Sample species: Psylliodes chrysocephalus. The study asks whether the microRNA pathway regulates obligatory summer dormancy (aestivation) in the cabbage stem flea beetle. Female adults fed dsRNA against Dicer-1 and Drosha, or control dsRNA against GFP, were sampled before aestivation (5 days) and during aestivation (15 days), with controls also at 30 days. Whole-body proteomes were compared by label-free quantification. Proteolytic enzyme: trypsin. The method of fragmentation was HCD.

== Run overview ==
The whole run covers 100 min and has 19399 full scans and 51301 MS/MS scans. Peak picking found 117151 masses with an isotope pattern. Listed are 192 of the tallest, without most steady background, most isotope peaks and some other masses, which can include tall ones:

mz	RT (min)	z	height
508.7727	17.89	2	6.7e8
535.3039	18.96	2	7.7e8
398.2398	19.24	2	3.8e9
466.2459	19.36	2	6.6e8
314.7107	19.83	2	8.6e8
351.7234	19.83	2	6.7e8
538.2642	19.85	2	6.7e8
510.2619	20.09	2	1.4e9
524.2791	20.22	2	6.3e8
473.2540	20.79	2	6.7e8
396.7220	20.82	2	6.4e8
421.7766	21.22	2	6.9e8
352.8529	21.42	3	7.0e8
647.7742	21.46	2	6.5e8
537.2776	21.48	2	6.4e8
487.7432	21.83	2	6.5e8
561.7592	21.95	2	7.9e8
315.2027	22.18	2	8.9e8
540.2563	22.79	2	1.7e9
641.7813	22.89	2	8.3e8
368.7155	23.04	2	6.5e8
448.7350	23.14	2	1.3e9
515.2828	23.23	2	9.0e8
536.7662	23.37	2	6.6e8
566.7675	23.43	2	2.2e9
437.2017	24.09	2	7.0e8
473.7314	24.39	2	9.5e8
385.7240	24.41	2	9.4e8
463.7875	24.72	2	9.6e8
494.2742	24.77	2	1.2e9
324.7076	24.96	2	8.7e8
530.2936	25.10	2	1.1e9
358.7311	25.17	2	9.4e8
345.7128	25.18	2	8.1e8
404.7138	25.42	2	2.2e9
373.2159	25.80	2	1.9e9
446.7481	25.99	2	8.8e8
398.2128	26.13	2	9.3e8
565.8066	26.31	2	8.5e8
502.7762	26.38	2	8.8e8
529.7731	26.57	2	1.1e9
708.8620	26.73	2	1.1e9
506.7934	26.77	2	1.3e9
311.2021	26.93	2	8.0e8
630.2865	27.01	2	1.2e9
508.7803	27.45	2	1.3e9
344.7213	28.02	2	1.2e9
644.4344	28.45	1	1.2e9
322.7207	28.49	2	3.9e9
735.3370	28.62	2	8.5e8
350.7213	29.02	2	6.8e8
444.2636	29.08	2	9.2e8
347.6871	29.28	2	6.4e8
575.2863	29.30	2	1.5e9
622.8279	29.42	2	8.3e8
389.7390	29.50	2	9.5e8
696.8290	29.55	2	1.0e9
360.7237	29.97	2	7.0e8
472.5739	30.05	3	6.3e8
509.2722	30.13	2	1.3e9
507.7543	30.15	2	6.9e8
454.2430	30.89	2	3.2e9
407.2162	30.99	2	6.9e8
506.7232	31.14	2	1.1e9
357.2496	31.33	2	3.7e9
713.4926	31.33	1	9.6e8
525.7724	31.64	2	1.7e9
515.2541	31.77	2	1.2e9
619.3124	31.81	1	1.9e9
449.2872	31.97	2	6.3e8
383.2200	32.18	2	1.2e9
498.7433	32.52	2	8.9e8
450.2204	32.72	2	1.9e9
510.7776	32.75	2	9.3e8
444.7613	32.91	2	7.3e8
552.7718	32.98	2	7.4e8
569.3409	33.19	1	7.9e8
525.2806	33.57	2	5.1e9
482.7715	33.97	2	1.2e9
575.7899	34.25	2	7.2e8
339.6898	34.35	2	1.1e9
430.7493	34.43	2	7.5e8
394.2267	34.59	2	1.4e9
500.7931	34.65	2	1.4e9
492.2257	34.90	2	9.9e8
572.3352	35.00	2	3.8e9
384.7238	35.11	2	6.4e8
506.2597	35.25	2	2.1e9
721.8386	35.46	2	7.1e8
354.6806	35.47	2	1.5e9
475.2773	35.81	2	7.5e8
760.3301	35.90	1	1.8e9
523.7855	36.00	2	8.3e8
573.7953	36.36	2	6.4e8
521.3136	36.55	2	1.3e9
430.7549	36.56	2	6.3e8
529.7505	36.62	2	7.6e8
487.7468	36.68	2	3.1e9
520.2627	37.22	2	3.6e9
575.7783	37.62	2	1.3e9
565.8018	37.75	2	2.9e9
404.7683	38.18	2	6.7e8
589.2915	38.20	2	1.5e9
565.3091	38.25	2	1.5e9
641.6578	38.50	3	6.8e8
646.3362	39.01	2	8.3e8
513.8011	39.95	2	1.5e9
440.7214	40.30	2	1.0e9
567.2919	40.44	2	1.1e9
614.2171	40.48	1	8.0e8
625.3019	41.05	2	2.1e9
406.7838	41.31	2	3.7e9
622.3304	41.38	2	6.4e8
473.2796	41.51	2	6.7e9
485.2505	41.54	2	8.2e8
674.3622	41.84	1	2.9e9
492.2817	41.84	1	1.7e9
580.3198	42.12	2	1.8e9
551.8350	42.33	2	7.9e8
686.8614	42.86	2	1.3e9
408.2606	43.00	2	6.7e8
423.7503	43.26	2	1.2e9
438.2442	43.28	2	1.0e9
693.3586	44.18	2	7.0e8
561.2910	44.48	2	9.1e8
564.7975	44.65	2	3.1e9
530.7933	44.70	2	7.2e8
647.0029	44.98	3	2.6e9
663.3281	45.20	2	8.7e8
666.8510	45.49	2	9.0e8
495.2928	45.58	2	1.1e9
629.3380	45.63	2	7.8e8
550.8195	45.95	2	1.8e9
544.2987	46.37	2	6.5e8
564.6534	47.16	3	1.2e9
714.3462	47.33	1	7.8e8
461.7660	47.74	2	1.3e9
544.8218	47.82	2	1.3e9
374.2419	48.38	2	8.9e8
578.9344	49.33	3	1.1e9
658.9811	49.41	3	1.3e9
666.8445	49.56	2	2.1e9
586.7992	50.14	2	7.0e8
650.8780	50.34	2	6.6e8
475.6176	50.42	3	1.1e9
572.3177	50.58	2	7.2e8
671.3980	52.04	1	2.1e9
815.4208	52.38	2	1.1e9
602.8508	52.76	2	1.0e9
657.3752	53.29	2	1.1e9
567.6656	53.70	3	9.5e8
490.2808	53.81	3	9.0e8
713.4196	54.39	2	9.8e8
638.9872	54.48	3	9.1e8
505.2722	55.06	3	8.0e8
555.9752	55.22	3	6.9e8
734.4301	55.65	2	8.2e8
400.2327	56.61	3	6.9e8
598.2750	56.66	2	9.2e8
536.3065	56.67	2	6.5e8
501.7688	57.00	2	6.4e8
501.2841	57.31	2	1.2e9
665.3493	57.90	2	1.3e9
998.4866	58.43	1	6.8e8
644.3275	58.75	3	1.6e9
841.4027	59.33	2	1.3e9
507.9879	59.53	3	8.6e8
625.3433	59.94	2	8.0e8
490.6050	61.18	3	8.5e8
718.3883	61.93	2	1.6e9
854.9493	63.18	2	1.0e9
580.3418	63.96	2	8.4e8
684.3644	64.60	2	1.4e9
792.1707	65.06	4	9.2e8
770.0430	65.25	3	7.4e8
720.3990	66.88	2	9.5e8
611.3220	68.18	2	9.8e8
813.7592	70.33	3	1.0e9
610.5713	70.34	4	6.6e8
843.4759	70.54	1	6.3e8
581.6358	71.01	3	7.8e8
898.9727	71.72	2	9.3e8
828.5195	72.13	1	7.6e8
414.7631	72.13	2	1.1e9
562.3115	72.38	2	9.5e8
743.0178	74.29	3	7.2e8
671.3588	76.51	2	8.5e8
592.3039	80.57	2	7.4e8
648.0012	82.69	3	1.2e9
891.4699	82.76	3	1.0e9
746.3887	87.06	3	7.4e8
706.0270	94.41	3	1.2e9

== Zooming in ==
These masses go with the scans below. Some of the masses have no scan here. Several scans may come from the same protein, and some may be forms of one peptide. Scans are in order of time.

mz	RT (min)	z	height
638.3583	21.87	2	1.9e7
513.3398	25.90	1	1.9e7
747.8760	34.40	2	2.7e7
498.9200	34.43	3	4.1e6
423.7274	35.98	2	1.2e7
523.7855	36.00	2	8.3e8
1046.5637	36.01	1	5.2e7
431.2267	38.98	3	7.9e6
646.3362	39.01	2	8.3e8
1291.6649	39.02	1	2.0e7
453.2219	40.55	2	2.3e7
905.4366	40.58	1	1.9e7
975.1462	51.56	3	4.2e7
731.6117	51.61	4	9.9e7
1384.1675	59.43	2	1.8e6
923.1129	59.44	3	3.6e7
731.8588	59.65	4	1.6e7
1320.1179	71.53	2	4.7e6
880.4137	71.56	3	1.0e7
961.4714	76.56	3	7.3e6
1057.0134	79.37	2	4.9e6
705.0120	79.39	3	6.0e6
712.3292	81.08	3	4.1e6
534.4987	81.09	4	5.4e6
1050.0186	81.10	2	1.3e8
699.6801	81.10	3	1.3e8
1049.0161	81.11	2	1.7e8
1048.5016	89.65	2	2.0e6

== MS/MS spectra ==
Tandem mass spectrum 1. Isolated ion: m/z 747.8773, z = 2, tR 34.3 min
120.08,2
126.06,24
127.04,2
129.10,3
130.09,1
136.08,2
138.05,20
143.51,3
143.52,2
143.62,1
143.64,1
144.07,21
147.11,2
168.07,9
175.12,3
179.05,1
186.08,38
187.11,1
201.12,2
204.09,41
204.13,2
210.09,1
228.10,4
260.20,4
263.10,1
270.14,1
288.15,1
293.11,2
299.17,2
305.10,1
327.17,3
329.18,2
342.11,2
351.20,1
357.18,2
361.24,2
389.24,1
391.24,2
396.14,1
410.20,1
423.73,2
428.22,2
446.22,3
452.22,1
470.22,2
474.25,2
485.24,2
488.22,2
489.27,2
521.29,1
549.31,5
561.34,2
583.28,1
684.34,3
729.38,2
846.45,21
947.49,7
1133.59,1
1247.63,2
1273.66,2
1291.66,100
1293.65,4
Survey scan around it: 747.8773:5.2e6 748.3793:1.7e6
Ions assigned: 175.12 (y1), 549.31 (y5), 846.45 (y8), 423.73 (y8^2), 947.49 (y9), 474.25 (y9^2), 1133.59 (y11), 446.22 (b5), 228.10 (b3-H2O), 327.17 (b4-H2O), 428.22 (b5-H2O), 138.05 (HexNAc fragment oxonium), 144.07 (HexNAc fragment oxonium), 168.07 (HexNAc-2H2O oxonium), 186.08 (HexNAc-H2O oxonium), 204.09 (HexNAc oxonium), 1291.66 (Y0), 187.11 (internal SV), 201.12 (internal VT), 270.14 (internal TPA), 288.15 (internal SVT), 120.08 (imm(F))
Likeliest peptide: ASSVTPAEGLFGR with O-linked sugar of composition HexNAc1 (+203.079 Da) (unlocalised) - good, 90%

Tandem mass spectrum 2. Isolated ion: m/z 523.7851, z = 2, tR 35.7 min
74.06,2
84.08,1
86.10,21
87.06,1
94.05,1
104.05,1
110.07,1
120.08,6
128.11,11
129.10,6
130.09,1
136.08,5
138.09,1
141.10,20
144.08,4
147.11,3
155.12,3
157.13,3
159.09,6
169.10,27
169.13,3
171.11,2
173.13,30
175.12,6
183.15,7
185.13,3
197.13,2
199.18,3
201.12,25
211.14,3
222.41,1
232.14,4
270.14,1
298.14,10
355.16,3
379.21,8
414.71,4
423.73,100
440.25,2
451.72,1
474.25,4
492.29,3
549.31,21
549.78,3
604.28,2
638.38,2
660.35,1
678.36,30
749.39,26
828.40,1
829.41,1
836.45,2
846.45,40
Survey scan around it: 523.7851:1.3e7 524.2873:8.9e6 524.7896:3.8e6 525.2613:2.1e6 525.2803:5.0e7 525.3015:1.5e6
Ions assigned: 175.12 (y1), 232.14 (y2), 379.21 (y3), 492.29 (y4), 549.31 (y5), 678.36 (y6), 749.39 (y7), 846.45 (y8), 423.73 (y8^2), 474.25 (y9^2), 201.12 (b2), 660.35 (y6-H2O), 173.13 (a2), 141.10 (internal PA-CO), 169.10 (internal PA), 171.11 (internal GL), 270.14 (internal TPA), 298.14 (internal PAE), 355.16 (internal PAEG), 74.06 (imm(T)), 86.10 (imm(L/I)), 120.08 (imm(F))
Likeliest peptide: VTPAEGLFGR - firm, 99%

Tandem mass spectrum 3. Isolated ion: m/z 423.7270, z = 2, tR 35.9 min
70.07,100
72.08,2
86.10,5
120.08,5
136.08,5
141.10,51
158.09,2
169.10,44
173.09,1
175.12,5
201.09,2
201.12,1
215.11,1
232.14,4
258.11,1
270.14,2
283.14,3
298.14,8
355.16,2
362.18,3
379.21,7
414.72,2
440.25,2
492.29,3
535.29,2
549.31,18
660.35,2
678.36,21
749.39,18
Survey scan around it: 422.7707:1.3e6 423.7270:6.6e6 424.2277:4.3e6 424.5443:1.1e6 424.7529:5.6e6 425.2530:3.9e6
Relative to scan 2, this peptide measures about 200.12 Da lighter. The two peak together, so the shorter may have broken off the longer in the ion source. The peaks in common include scan 2's y1, y2, y3, y4, y5, y6 and y7.
Ions assigned: 175.12 (y1), 232.14 (y2), 379.21 (y3), 492.29 (y4), 549.31 (y5), 678.36 (y6), 749.39 (y7), 169.10 (b2), 298.14 (b3), 355.16 (b4), 158.09 (y1-NH3), 215.11 (y2-NH3), 362.18 (y3-NH3), 660.35 (y6-H2O), 141.10 (a2), 270.14 (a3), 414.72 (p-H2O^2), 173.09 (internal AE-CO), 201.09 (internal AE), 258.11 (internal AEG), 70.07 (imm(P)), 86.10 (imm(L/I)), 120.08 (imm(F))
Likeliest peptide: PAEGLFGR - firm, 99%

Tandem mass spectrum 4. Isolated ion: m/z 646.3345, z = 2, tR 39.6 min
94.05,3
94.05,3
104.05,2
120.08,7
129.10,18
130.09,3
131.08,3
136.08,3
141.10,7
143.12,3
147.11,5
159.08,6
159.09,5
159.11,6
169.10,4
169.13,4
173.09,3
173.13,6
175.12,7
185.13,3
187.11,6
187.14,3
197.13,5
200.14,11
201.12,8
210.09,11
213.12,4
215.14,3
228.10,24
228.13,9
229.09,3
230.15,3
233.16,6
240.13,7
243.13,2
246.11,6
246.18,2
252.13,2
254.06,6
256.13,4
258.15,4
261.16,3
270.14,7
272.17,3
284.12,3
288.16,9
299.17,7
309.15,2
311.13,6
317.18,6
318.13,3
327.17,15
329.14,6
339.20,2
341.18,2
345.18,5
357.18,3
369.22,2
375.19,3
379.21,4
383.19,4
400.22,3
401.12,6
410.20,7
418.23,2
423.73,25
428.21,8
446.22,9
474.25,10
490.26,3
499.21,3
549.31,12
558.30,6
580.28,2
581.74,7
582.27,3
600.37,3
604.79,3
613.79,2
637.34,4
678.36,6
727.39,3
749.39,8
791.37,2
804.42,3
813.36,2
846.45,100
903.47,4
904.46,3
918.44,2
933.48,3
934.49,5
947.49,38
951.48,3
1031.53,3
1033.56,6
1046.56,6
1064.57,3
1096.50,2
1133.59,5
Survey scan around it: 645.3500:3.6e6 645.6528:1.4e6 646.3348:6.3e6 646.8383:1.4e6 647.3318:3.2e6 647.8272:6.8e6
Compared with scan 2, the neutral mass is about 245.10 Da heavier. The peaks in common include scan 2's y1, y3, y5, y6, y7, y8, y8^2 and y9^2. Moved by the same mass: scan 2's b2 to 446.22 (b5 here).
Ions assigned: 175.12 (y1), 379.21 (y3), 549.31 (y5), 678.36 (y6), 749.39 (y7), 846.45 (y8), 423.73 (y8^2), 947.49 (y9), 474.25 (y9^2), 1046.56 (y10), 1133.59 (y11), 159.08 (b2), 246.11 (b3), 345.18 (b4), 446.22 (b5), 558.30 (y11-H2O^2), 228.10 (b3-H2O), 327.17 (b4-H2O), 428.21 (b5-H2O), 131.08 (a2), 317.18 (a4), 418.23 (a5), 637.34 (p-H2O^2), 141.10 (internal PA-CO), 159.11 (internal SV-CO), 169.10 (internal PA), 173.13 (internal VT-CO), 187.11 (internal SV), 201.12 (internal VT), 233.16 (internal LF-CO), 252.13 (internal TPA-H2O), 261.16 (internal LF), 270.14 (internal TPA), 288.16 (internal SVT), 375.19 (internal SSVT), 120.08 (imm(F))
Likeliest peptide: ASSVTPAEGLFGR - firm, 99%

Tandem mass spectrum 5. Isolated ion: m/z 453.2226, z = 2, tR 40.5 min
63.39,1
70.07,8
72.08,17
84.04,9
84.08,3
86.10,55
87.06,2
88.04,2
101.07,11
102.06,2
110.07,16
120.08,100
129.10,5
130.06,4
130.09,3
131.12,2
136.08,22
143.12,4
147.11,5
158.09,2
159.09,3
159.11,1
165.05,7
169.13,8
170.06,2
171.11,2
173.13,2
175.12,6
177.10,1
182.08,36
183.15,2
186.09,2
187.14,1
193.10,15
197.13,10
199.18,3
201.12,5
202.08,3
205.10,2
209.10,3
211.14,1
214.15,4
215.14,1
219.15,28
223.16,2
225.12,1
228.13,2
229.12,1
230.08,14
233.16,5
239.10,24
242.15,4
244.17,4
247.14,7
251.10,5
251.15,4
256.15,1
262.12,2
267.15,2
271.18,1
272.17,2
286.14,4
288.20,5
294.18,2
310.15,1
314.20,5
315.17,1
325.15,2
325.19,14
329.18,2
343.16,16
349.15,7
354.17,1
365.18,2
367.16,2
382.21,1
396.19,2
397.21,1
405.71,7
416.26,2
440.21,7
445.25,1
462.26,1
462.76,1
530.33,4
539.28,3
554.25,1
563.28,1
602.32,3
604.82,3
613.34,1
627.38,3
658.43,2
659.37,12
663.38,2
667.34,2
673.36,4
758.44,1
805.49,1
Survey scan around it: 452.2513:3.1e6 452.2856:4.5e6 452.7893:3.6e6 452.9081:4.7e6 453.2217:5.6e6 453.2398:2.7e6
Ions assigned: 182.08 (y1), 239.10 (y2), 367.16 (y3), 563.28 (y5), 230.08 (b2), 343.16 (b3), 440.21 (b4), 539.28 (b5), 667.34 (b6), 349.15 (y3-H2O), 325.15 (b3-H2O), 87.06 (a1), 202.08 (a2), 315.17 (a3), 325.19 (internal PVQ), 382.21 (internal PVQG), 70.07 (imm(P)), 72.08 (imm(V)), 84.04 (imm(Q-NH3)), 86.10 (imm(L/I)), 88.04 (imm(D)), 101.07 (imm(Q)), 136.08 (imm(Y))
Likeliest peptide: NDLPVQGY - firm, 98%

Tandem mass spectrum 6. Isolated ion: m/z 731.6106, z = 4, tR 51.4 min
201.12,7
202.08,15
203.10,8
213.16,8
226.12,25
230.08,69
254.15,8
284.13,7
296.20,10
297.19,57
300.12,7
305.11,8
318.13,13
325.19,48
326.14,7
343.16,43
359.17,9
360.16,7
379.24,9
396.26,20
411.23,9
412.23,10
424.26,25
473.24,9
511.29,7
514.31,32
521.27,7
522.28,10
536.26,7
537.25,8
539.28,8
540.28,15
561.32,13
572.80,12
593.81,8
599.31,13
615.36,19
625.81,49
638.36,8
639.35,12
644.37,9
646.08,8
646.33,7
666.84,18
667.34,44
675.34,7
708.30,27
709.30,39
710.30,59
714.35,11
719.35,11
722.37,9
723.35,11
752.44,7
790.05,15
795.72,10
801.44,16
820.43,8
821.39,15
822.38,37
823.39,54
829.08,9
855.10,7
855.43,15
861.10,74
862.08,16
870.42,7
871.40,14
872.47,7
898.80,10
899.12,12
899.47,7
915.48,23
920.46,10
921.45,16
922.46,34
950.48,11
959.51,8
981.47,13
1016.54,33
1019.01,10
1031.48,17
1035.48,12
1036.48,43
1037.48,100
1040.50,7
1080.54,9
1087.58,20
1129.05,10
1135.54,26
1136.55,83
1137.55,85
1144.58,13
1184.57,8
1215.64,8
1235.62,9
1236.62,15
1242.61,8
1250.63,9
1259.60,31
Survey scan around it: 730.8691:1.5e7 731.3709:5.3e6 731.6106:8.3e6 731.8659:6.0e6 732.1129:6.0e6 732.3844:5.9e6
Against scan 5, the neutral mass is about 2017.98 Da heavier. Shared peaks include that scan's b2, b3, b5 and b6.
Ions assigned: 514.31 (y4), 615.36 (y5), 801.44 (y6), 915.48 (y7), 522.28 (y8^2), 1144.58 (y9), 572.80 (y9^2), 1259.60 (y10), 723.35 (y11^2), 950.48 (y16^2), 1019.01 (y17^2), 1129.05 (y19^2), 795.72 (y20^3), 1242.61 (y21^2), 861.10 (y22^3), 646.08 (y22^4), 898.80 (y23^3), 230.08 (b2), 343.16 (b3), 539.28 (b5), 667.34 (b6), 714.35 (y11-H2O^2), 1184.57 (y20-NH3^2), 326.14 (b3-NH3), 521.27 (b5-H2O), 202.08 (a2), 325.19 (internal PVQ), 646.33 (y22^4+i)
Likeliest peptide: NDLPVQGYHGVQGLWDTQNWTPNKR - firm, 99%

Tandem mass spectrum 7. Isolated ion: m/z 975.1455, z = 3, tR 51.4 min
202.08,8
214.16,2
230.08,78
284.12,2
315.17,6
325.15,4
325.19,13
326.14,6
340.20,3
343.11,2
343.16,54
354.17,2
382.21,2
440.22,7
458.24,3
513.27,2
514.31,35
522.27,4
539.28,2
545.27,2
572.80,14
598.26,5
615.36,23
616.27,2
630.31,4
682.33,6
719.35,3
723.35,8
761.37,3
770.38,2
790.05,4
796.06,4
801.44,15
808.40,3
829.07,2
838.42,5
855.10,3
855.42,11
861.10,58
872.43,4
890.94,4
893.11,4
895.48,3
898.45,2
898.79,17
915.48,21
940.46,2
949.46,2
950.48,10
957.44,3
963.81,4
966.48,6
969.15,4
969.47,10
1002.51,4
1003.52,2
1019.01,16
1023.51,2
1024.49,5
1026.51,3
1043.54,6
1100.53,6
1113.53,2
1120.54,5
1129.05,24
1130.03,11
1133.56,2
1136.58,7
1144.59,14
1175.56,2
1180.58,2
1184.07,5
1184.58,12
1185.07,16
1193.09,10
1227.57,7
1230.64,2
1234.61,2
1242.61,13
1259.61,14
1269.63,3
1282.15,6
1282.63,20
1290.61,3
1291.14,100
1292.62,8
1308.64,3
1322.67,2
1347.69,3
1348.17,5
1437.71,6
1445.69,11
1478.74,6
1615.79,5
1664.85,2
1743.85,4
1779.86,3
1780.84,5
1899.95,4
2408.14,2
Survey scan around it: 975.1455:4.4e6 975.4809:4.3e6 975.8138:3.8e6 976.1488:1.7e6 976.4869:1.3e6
Same neutral mass as scan 6, in a different charge state and at about the same time. The peaks in common include that scan's y10, y11^2, y16^2, y17^2, y19^2, y21^2, y22^3 and y23^3.
Ions assigned: 514.31 (y4), 615.36 (y5), 801.44 (y6), 915.48 (y7), 458.24 (y7^2), 1043.54 (y8), 522.27 (y8^2), 1144.59 (y9), 572.80 (y9^2), 1259.61 (y10), 630.31 (y10^2), 1445.69 (y11), 723.35 (y11^2), 1615.79 (y13), 808.40 (y13^2), 1743.85 (y14), 872.43 (y14^2), 1899.95 (y16), 950.48 (y16^2), 1019.01 (y17^2), 1100.53 (y18^2), 1129.05 (y19^2), 1193.09 (y20^2), 1242.61 (y21^2), 1291.14 (y22^2), 861.10 (y22^3), 1347.69 (y23^2), 898.79 (y23^3), 230.08 (b2), 343.16 (b3), 440.22 (b4), 539.28 (b5), 1024.49 (b9), 1180.58 (b11), 1308.64 (b12), 1478.74 (b14), 1779.86 (b16), 898.45 (y7-NH3), 1026.51 (y8-NH3), 513.27 (y8-H2O^2), 1120.54 (y19-NH3^2), 1184.07 (y20-H2O^2), 1184.58 (y20-NH3^2), 1282.15 (y22-H2O^2), 1282.63 (y22-NH3^2), 325.15 (b3-H2O), 326.14 (b3-NH3), 1290.61 (b12-H2O), 202.08 (a2), 315.17 (a3), 969.15 (p-H2O^3), 969.47 (p-NH3^3), 325.19 (internal PVQ), 340.20 (internal PNK), 382.21 (internal PVQG), 545.27 (internal PVQGY), 682.33 (internal PVQGYH)
Likeliest peptide: NDLPVQGYHGVQGLWDTQNWTPNKR - firm, 99%

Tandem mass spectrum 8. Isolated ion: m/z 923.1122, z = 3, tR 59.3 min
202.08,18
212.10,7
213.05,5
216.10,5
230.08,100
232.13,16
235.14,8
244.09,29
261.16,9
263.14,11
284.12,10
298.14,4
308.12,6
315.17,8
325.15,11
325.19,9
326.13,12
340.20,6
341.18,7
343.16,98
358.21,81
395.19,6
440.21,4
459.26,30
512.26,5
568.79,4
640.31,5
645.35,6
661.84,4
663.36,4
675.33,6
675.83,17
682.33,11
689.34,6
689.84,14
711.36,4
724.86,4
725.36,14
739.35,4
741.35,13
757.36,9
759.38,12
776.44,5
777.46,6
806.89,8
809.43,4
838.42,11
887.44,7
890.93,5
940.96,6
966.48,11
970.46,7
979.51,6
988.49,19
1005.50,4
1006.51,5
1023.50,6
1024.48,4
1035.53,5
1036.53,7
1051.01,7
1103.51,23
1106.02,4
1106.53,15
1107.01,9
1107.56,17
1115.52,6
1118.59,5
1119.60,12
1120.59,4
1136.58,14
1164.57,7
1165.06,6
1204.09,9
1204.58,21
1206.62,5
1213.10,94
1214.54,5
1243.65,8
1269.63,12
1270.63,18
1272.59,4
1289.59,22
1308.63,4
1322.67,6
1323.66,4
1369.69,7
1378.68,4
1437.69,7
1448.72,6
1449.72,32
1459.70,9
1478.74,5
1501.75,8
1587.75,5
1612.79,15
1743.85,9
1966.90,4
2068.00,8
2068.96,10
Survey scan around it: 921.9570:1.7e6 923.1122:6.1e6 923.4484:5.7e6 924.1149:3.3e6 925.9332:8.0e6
Compared with scan 6, the neutral mass is about 156.10 Da lighter. Recurring here: scan 6's b2 and b3. Shifted by that mass: scan 6's y4 to 358.21 (y3 here), y5 to 459.26 (y4 here), y7 to 759.38 (y6 here), y9 to 988.49 (y8 here), y10 to 1103.51 (y9 here).
Ions assigned: 261.16 (y2), 358.21 (y3), 459.26 (y4), 759.38 (y6), 988.49 (y8), 1103.51 (y9), 1289.59 (y10), 1459.70 (y12), 1587.75 (y13), 1743.85 (y15), 1051.01 (y18^2), 1164.57 (y20^2), 1213.10 (y21^2), 1269.63 (y22^2), 230.08 (b2), 343.16 (b3), 440.21 (b4), 1024.48 (b9), 1308.63 (b12), 1478.74 (b14), 940.96 (b17^2), 340.20 (y3-H2O), 341.18 (y3-NH3), 1106.02 (y19-H2O^2), 1204.09 (y21-H2O^2), 1204.58 (y21-NH3^2), 213.05 (b2-NH3), 325.15 (b3-H2O), 326.13 (b3-NH3), 202.08 (a2), 315.17 (a3), 212.10 (internal PN), 325.19 (internal PVQ), 682.33 (internal PVQGYH)
Likeliest peptide: NDLPVQGYHGVQGLWDTQNWTPNK - firm, 99%

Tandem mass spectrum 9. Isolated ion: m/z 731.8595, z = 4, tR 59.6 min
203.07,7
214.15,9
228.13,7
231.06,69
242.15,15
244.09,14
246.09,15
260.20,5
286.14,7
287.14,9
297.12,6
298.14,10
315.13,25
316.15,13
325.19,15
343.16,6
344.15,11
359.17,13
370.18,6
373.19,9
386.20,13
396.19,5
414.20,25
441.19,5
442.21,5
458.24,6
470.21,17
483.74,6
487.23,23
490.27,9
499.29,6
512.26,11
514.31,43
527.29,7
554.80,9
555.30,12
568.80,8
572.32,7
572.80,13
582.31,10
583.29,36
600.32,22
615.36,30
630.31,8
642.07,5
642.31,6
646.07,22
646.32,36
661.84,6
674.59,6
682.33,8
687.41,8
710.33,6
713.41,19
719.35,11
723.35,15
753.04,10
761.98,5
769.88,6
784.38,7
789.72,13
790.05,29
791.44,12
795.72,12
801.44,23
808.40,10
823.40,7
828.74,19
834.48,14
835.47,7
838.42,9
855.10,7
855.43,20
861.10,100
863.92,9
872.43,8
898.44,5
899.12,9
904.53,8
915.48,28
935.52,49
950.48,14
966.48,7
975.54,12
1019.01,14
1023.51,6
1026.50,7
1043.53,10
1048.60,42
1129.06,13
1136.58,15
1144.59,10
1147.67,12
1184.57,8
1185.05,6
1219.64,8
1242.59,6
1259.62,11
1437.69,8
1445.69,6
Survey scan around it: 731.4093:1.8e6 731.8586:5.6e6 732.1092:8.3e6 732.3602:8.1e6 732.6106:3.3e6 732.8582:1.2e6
Compared with scan 7, the neutral mass is about 0.99 Da heavier. Shared peaks include that scan's y11, y11^2, y13^2, y14^2, y16^2, y17^2, y19^2 and y22^3. Shifted by that mass: scan 7's b3 to 344.15.
Ions assigned: 514.31 (y4), 615.36 (y5), 801.44 (y6), 915.48 (y7), 458.24 (y7^2), 1043.53 (y8), 1144.59 (y9), 572.80 (y9^2), 1259.62 (y10), 630.31 (y10^2), 1445.69 (y11), 723.35 (y11^2), 808.40 (y13^2), 872.43 (y14^2), 950.48 (y16^2), 1019.01 (y17^2), 1129.06 (y19^2), 753.04 (y19^3), 795.72 (y20^3), 828.74 (y21^3), 861.10 (y22^3), 646.07 (y22^4), 231.06 (b2), 344.15 (b3), 441.19 (b4), 1026.50 (y8-NH3), 863.92 (y14-NH3^2), 1184.57 (y20-NH3^2), 203.07 (a2), 316.15 (a3), 325.19 (internal PVQ), 682.33 (internal PVQGYH), 646.32 (y22^4+i)
Likeliest peptide: N[Deamidated]DLPVQGYHGVQGLWDTQNWTPNKR - good, 95%

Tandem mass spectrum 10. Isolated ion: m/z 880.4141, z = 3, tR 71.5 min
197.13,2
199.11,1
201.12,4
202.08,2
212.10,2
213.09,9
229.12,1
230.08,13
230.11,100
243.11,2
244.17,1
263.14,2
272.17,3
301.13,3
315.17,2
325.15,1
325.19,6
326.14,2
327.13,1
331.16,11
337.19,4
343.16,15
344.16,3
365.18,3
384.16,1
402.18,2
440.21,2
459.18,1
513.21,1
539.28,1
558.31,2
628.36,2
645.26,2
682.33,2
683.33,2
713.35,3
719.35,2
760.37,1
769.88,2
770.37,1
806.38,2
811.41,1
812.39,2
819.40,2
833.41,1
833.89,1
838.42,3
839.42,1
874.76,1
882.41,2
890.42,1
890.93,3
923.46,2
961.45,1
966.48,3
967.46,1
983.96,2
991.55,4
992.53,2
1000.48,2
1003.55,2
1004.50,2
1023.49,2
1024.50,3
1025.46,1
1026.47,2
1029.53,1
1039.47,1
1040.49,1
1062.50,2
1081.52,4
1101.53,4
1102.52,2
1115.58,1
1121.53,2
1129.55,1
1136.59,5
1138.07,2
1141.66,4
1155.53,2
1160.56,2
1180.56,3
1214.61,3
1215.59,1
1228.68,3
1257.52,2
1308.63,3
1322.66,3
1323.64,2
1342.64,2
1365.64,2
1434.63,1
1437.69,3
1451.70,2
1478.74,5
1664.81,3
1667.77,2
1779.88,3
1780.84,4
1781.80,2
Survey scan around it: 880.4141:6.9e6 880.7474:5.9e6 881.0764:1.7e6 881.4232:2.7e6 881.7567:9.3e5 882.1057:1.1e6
Against scan 8, this peptide measures about 128.09 Da lighter. The peaks in common include that scan's b2, b3, b4, b12 and b14. Moved by the same mass: that scan's y3 to 230.11 (y2 here), y4 to 331.16 (y3 here).
Ions assigned: 230.11 (y2), 331.16 (y3), 230.08 (b2), 343.16 (b3), 440.21 (b4), 539.28 (b5), 1081.52 (b10), 1180.56 (b11), 1308.63 (b12), 1365.64 (b13), 683.33 (b13^2), 1478.74 (b14), 1664.81 (b15), 890.42 (b16^2), 212.10 (y2-H2O), 213.09 (y2-NH3), 325.15 (b3-H2O), 326.14 (b3-NH3), 202.08 (a2), 315.17 (a3), 197.13 (internal PV), 199.11 (internal TP), 201.12 (internal DL-CO), 229.12 (internal DL), 243.11 (internal QN), 301.13 (internal YH), 325.19 (internal PVQ), 344.16 (internal TQN), 384.16 (internal NWT-H2O), 402.18 (internal NWT), 459.18 (internal DTQN), 890.93 (b16^2+i)
Likeliest peptide: NDLPVQGYHGVQGLWDTQNWTPN - firm, 99%

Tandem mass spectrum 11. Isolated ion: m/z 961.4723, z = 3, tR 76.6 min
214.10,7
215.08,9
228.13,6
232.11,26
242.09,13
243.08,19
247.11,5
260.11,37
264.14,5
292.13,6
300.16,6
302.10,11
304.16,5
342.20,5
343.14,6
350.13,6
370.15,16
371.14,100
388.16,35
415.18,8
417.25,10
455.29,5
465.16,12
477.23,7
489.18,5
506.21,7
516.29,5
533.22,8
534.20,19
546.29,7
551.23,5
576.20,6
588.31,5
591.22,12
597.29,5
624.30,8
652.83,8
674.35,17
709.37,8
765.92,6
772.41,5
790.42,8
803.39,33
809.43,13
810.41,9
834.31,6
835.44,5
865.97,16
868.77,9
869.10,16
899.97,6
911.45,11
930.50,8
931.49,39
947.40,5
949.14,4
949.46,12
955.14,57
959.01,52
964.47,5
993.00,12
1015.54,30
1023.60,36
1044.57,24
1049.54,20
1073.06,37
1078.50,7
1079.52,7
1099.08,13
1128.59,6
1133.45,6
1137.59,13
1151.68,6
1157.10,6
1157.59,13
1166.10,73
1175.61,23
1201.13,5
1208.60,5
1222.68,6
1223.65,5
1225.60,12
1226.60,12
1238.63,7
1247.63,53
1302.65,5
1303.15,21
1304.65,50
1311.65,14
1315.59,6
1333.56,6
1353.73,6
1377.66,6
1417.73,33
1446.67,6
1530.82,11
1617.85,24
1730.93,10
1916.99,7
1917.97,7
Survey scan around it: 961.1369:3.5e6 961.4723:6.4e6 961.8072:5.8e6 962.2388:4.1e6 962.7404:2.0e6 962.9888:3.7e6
Ions assigned: 304.16 (y2), 417.25 (y3), 546.29 (y4), 674.35 (y5), 803.39 (y6), 931.49 (y7), 1044.57 (y8), 1175.61 (y9), 588.31 (y9^2), 1304.65 (y10), 652.83 (y10^2), 1417.73 (y11), 709.37 (y11^2), 1530.82 (y12), 765.92 (y12^2), 1617.85 (y13), 809.43 (y13^2), 1730.93 (y14), 865.97 (y14^2), 930.50 (y15^2), 1916.99 (y16), 959.01 (y16^2), 1015.54 (y17^2), 1073.06 (y18^2), 1137.59 (y19^2), 1166.10 (y20^2), 1247.63 (y21^2), 1311.65 (y22^2), 260.11 (b2), 388.16 (b3), 551.23 (b4), 1157.59 (y9-H2O), 1128.59 (y19-H2O^2), 1157.10 (y20-H2O^2), 1238.63 (y21-H2O^2), 1302.65 (y22-H2O^2), 1303.15 (y22-NH3^2), 242.09 (b2-H2O), 243.08 (b2-NH3), 370.15 (b3-H2O), 371.14 (b3-NH3), 533.22 (b4-H2O), 534.20 (b4-NH3), 591.22 (b5-NH3), 834.31 (b7-H2O), 947.40 (b8-H2O), 1133.45 (b10-H2O), 1333.56 (b12-H2O), 1446.67 (b13-H2O), 232.11 (a2), 955.14 (p-H2O^3), 264.14 (internal QY-CO), 292.13 (internal QY), 300.16 (internal LGE), 302.10 (internal GED), 350.13 (internal YGE), 415.18 (internal GEDL), 465.16 (internal YGED)
Likeliest peptide: QMQYGEDLGELSLIEMLKEQELER isolated at M+1 - firm, 99%

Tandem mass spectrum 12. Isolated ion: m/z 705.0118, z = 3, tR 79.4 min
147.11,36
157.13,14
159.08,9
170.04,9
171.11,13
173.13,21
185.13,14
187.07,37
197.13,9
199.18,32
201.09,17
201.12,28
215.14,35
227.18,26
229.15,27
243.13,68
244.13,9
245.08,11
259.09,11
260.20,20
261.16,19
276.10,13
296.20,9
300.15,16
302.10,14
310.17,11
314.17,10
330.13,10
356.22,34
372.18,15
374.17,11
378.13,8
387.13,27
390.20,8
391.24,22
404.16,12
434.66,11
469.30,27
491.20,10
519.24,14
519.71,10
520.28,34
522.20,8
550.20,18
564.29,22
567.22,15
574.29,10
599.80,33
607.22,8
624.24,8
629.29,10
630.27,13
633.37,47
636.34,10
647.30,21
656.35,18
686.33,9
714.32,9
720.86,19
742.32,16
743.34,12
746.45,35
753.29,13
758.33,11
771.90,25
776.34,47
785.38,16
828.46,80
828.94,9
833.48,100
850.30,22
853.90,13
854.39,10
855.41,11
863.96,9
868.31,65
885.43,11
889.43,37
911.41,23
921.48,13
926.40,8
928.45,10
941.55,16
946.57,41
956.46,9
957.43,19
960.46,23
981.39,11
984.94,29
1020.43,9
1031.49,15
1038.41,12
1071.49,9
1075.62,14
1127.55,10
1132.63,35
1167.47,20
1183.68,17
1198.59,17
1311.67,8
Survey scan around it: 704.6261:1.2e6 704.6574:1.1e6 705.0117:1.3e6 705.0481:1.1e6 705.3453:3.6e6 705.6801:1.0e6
Ions assigned: 147.11 (y1), 260.20 (y2), 391.24 (y3), 520.28 (y4), 633.37 (y5), 746.45 (y6), 833.48 (y7), 946.57 (y8), 1075.62 (y9), 1132.63 (y10), 276.10 (b2), 404.16 (b3), 567.22 (b4), 624.24 (b5), 753.29 (b6), 868.31 (b7), 981.39 (b8), 1038.41 (b9), 1167.47 (b10), 387.13 (b3-NH3), 550.20 (b4-NH3), 607.22 (b5-NH3), 850.30 (b7-H2O), 300.15 (internal LGE), 302.10 (internal GED), 356.22 (internal LIE), 374.17 (internal IEM)
Likeliest peptide: QM[Oxidation]QYGEDLGELSLIEMLK - firm, 99%

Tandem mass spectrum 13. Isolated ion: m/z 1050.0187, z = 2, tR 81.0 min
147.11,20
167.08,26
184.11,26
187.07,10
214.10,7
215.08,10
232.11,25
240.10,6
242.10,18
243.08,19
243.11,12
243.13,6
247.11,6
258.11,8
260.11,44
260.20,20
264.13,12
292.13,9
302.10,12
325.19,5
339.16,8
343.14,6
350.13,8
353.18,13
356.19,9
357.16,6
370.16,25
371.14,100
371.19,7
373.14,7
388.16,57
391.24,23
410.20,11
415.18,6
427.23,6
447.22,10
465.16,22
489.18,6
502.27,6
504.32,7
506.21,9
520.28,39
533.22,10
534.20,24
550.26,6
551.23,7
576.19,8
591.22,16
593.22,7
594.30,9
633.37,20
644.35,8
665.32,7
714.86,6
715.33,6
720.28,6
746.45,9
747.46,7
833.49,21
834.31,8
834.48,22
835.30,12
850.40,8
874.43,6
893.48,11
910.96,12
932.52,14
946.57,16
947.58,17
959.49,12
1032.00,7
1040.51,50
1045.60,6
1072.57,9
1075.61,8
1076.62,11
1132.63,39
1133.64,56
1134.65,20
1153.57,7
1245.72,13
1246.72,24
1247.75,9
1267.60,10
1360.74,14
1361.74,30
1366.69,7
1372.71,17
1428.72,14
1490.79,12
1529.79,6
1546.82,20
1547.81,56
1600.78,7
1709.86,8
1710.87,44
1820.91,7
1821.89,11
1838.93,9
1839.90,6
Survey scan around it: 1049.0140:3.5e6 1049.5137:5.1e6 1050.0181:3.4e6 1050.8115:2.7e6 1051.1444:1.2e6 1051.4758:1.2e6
Ions assigned: 147.11 (y1), 260.20 (y2), 391.24 (y3), 520.28 (y4), 633.37 (y5), 746.45 (y6), 833.49 (y7), 946.57 (y8), 1075.61 (y9), 1132.63 (y10), 1245.72 (y11), 1360.74 (y12), 1546.82 (y14), 1709.86 (y15), 260.11 (b2), 388.16 (b3), 551.23 (b4), 502.27 (y4-H2O), 1529.79 (y14-NH3), 1820.91 (y16-NH3), 910.96 (y16-NH3^2), 242.10 (b2-H2O), 243.08 (b2-NH3), 370.16 (b3-H2O), 371.14 (b3-NH3), 533.22 (b4-H2O), 534.20 (b4-NH3), 591.22 (b5-NH3), 720.28 (b6-NH3), 834.31 (b7-H2O), 835.30 (b7-NH3), 232.11 (a2), 1040.51 (p-NH3^2), 187.07 (internal GE), 243.13 (internal EL), 264.13 (internal QY-CO), 292.13 (internal QY), 302.10 (internal GED), 350.13 (internal YGE), 415.18 (internal GEDL), 465.16 (internal YGED), 947.58 (y8+i), 1076.62 (y9+i), 1133.64 (y10+i), 1246.72 (y11+i), 1361.74 (y12+i), 1547.81 (y14+i), 1710.87 (y15+i)
Likeliest peptide: QMQYGEDLGELSLIEMLK isolated at M+2 - firm, 99%

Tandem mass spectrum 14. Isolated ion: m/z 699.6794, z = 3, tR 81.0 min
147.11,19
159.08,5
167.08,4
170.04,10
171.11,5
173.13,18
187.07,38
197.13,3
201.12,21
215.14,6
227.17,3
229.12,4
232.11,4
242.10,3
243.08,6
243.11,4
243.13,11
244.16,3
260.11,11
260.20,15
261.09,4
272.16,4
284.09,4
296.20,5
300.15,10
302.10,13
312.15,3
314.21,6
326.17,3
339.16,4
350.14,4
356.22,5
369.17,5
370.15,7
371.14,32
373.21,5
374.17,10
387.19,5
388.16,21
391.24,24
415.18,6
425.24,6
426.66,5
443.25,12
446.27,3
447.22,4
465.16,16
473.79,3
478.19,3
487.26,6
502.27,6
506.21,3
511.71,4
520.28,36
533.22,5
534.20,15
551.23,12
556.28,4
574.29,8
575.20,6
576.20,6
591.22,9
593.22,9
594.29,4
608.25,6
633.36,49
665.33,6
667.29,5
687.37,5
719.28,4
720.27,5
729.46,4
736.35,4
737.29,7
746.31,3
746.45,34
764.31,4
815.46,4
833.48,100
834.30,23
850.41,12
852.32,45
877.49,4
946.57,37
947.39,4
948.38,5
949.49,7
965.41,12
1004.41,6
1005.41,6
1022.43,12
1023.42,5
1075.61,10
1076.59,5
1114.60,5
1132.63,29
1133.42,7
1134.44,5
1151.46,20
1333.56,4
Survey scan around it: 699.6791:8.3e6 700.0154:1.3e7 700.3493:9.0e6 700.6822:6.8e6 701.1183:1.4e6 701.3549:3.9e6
Compared with scan 12, this peptide measures about 16.00 Da lighter. The peaks in common include that scan's y3, y4, y5, y6, y7, y8, y9 and y10. Moved by the same mass: scan 12's b2 to 260.11, b3 to 388.16, b4 to 551.23, b5 to 608.25, b6 to 737.29.
Ions assigned: 147.11 (y1), 260.20 (y2), 391.24 (y3), 520.28 (y4), 633.36 (y5), 746.45 (y6), 833.48 (y7), 946.57 (y8), 473.79 (y8^2), 1075.61 (y9), 1132.63 (y10), 260.11 (b2), 388.16 (b3), 551.23 (b4), 608.25 (b5), 737.29 (b6), 852.32 (b7), 965.41 (b8), 1022.43 (b9), 1151.46 (b10), 502.27 (y4-H2O), 815.46 (y7-H2O), 242.10 (b2-H2O), 243.08 (b2-NH3), 370.15 (b3-H2O), 371.14 (b3-NH3), 533.22 (b4-H2O), 534.20 (b4-NH3), 591.22 (b5-NH3), 719.28 (b6-H2O), 720.27 (b6-NH3), 834.30 (b7-H2O), 947.39 (b8-H2O), 948.38 (b8-NH3), 1004.41 (b9-H2O), 1134.44 (b10-NH3), 232.11 (a2), 159.08 (internal GE-CO), 171.11 (internal LG), 173.13 (internal LS-CO), 187.07 (internal GE), 201.12 (internal LS), 215.14 (internal EL-CO), 227.17 (internal LI), 229.12 (internal DL), 243.13 (internal EL), 261.09 (internal EM), 284.09 (internal GED-H2O), 296.20 (internal LSL-H2O), 300.15 (internal LGE), 302.10 (internal GED), 314.21 (internal LSL), 350.14 (internal YGE), 356.22 (internal LIE), 374.17 (internal IEM), 387.19 (internal GELS), 415.18 (internal GEDL), 443.25 (internal ELSL), 465.16 (internal YGED), 478.19 (internal QYGE), 487.26 (internal LIEM), 1005.41 (b9-H2O+i)
Likeliest peptide: QMQYGEDLGELSLIEMLK - firm, 99%
Likely interfering peptide: QNLAASFVNGFVNAAFGQDK/3 at m/z 700.02, with 243.11 (b2), 447.22 (y4), 594.29 (y5), 665.33 (y6), 850.41 (y8)

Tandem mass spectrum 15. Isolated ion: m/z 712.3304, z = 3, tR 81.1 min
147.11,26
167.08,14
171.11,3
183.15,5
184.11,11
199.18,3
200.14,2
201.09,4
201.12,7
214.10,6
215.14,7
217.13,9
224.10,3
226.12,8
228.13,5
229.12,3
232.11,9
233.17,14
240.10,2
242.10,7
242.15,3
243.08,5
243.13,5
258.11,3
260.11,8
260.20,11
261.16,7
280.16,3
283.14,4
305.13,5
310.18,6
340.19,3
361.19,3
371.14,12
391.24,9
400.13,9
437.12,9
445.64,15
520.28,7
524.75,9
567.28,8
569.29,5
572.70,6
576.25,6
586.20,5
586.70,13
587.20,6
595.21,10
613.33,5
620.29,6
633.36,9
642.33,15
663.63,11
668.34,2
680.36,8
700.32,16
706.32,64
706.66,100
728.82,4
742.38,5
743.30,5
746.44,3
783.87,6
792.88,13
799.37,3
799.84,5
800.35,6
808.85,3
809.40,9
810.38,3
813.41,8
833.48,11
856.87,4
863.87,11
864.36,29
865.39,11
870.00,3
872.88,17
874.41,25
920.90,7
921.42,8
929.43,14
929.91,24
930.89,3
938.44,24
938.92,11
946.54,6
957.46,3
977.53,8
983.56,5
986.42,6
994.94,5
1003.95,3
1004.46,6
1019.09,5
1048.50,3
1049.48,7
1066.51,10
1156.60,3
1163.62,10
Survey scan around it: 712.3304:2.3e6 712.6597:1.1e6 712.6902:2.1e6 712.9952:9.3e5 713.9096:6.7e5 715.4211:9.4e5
Relative to scan 14, this peptide measures about 37.95 Da heavier. The peaks in common include scan 14's b2, y1, y2, y3, y4, y5, y6 and y7.
Ions assigned: 147.11 (y1), 260.20 (y2), 391.24 (y3), 520.28 (y4), 633.36 (y5), 746.44 (y6), 833.48 (y7), 792.88 (y14^2), 874.41 (y15^2), 938.44 (y16^2), 1003.95 (y17^2), 260.11 (b2), 783.87 (y14-H2O^2), 929.43 (y16-H2O^2), 929.91 (y16-NH3^2), 242.10 (b2-H2O), 243.08 (b2-NH3), 371.14 (b3-NH3), 232.11 (a2), 706.32 (p-H2O^3), 706.66 (p-NH3^3), 171.11 (internal LG), 201.12 (internal LS), 215.14 (internal EL-CO), 243.13 (internal EL), 1004.46 (y17^2+i)
Likeliest peptide: QMQYGEDLGELSLIEMLK with a calcium ion in place of two protons (+37.947 Da) (unlocalised) - good, 90%

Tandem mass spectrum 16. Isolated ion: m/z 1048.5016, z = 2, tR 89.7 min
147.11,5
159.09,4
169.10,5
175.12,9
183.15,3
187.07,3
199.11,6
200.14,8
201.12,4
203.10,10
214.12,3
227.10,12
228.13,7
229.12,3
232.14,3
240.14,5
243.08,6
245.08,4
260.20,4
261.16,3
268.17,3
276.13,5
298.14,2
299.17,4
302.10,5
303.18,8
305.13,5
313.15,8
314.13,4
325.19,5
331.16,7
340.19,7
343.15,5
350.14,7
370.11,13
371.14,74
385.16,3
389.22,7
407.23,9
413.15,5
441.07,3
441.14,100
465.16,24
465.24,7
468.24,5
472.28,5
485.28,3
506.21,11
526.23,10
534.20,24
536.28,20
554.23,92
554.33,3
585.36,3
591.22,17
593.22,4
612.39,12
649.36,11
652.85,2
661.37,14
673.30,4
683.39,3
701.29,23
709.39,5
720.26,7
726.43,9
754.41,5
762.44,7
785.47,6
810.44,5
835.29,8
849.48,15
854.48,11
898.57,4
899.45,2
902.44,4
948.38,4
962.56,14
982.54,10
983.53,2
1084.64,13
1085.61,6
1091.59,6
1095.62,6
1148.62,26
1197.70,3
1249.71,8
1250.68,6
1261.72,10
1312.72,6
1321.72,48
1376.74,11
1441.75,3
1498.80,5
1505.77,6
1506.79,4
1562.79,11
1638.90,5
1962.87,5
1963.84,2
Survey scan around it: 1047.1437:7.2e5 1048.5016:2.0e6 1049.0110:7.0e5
Ions assigned: 147.11 (y1), 260.20 (y2), 407.23 (y3), 536.28 (y4), 649.36 (y5), 762.44 (y6), 849.48 (y7), 962.56 (y8), 1091.59 (y9), 1148.62 (y10), 1261.72 (y11), 1376.74 (y12), 1505.77 (y13), 1562.79 (y14), 243.08 (b2), 371.14 (b3), 534.20 (b4), 591.22 (b5), 720.26 (b6), 835.29 (b7), 948.38 (b8), 389.22 (y3-H2O), 472.28 (y4-CH4SO), 585.36 (y5-CH4SO), 785.47 (y7-CH4SO), 898.57 (y8-CH4SO), 1197.70 (y11-CH4SO), 1498.80 (y14-CH4SO), 343.15 (a3), 506.21 (a4), 302.10 (internal GED), 350.14 (internal YGE), 465.16 (internal YGED)
Likeliest peptide: [Gln->pyro-Glu]-QMQYGEDLGELSLIEM[Oxidation]LK - firm, 99%

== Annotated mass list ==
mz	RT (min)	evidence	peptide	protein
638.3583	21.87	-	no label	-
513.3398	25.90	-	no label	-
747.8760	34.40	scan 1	ASSVTPAEGLFGR + O-linked sugar of composition HexNAc1 (+203.079 Da) (site open)	Uncharacterized protein (A0A9P0CI49)
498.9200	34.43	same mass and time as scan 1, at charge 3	ASSVTPAEGLFGR plus O-linked sugar of composition HexNAc1 (+203.079 Da), site not determined	Uncharacterized protein (A0A9P0CI49)
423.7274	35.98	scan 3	PAEGLFGR	Uncharacterized protein (A0A9P0CI49)
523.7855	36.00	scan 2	VTPAEGLFGR	Uncharacterized protein (A0A9P0CI49)
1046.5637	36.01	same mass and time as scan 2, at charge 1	VTPAEGLFGR	Uncharacterized protein (A0A9P0CI49)
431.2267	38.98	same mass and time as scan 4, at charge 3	ASSVTPAEGLFGR	Uncharacterized protein (A0A9P0CI49)
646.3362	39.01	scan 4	ASSVTPAEGLFGR	Uncharacterized protein (A0A9P0CI49)
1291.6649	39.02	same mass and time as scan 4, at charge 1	ASSVTPAEGLFGR	Uncharacterized protein (A0A9P0CI49)
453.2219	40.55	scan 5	NDLPVQGY	Uncharacterized protein (A0A9P0CI49)
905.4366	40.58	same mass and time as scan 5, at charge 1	NDLPVQGY	Uncharacterized protein (A0A9P0CI49)
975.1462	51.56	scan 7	NDLPVQGYHGVQGLWDTQNWTPNKR	Uncharacterized protein (A0A9P0CI49)
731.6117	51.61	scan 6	NDLPVQGYHGVQGLWDTQNWTPNKR	Uncharacterized protein (A0A9P0CI49)
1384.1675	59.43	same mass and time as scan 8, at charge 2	NDLPVQGYHGVQGLWDTQNWTPNK	Uncharacterized protein (A0A9P0CI49)
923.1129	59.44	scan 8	NDLPVQGYHGVQGLWDTQNWTPNK	Uncharacterized protein (A0A9P0CI49)
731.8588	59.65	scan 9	N[Deamidated]DLPVQGYHGVQGLWDTQNWTPNKR	Uncharacterized protein (A0A9P0CI49)
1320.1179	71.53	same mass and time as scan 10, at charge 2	NDLPVQGYHGVQGLWDTQNWTPN	Uncharacterized protein (A0A9P0CI49)
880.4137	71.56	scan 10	NDLPVQGYHGVQGLWDTQNWTPN	Uncharacterized protein (A0A9P0CI49)
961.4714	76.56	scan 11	QMQYGEDLGELSLIEMLKEQELER isolated at M+1	Uncharacterized protein (A0A9P0CI49)
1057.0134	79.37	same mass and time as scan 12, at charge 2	QM[Oxidation]QYGEDLGELSLIEMLK	Uncharacterized protein (A0A9P0CI49)
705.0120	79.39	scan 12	QM[Oxidation]QYGEDLGELSLIEMLK	Uncharacterized protein (A0A9P0CI49)
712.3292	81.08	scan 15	QMQYGEDLGELSLIEMLK and a calcium ion in place of two protons (+37.947 Da), position not fixed by the fragments	Uncharacterized protein (A0A9P0CI49)
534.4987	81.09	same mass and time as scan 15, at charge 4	QMQYGEDLGELSLIEMLK with a calcium ion in place of two protons (+37.947 Da) (unlocalised)	Uncharacterized protein (A0A9P0CI49)
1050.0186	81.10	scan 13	QMQYGEDLGELSLIEMLK isolated at M+2	Uncharacterized protein (A0A9P0CI49)
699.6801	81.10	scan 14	QMQYGEDLGELSLIEMLK	Uncharacterized protein (A0A9P0CI49)
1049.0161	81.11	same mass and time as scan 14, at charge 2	QMQYGEDLGELSLIEMLK	Uncharacterized protein (A0A9P0CI49)
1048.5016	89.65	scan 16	[Gln->pyro-Glu]-QMQYGEDLGELSLIEM[Oxidation]LK	Uncharacterized protein (A0A9P0CI49)

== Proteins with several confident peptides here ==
- Scans 1, 2, 3, 4, 5, 6, 7, 8, 9, 10, 11, 12, 13, 14, 15 and 16: 9 peptides of Uncharacterized protein (PSYICH_LOCUS2143, A0A9P0CI49). These scans cover residues 189-201, 206-230 and 239-262 of its 372 residues.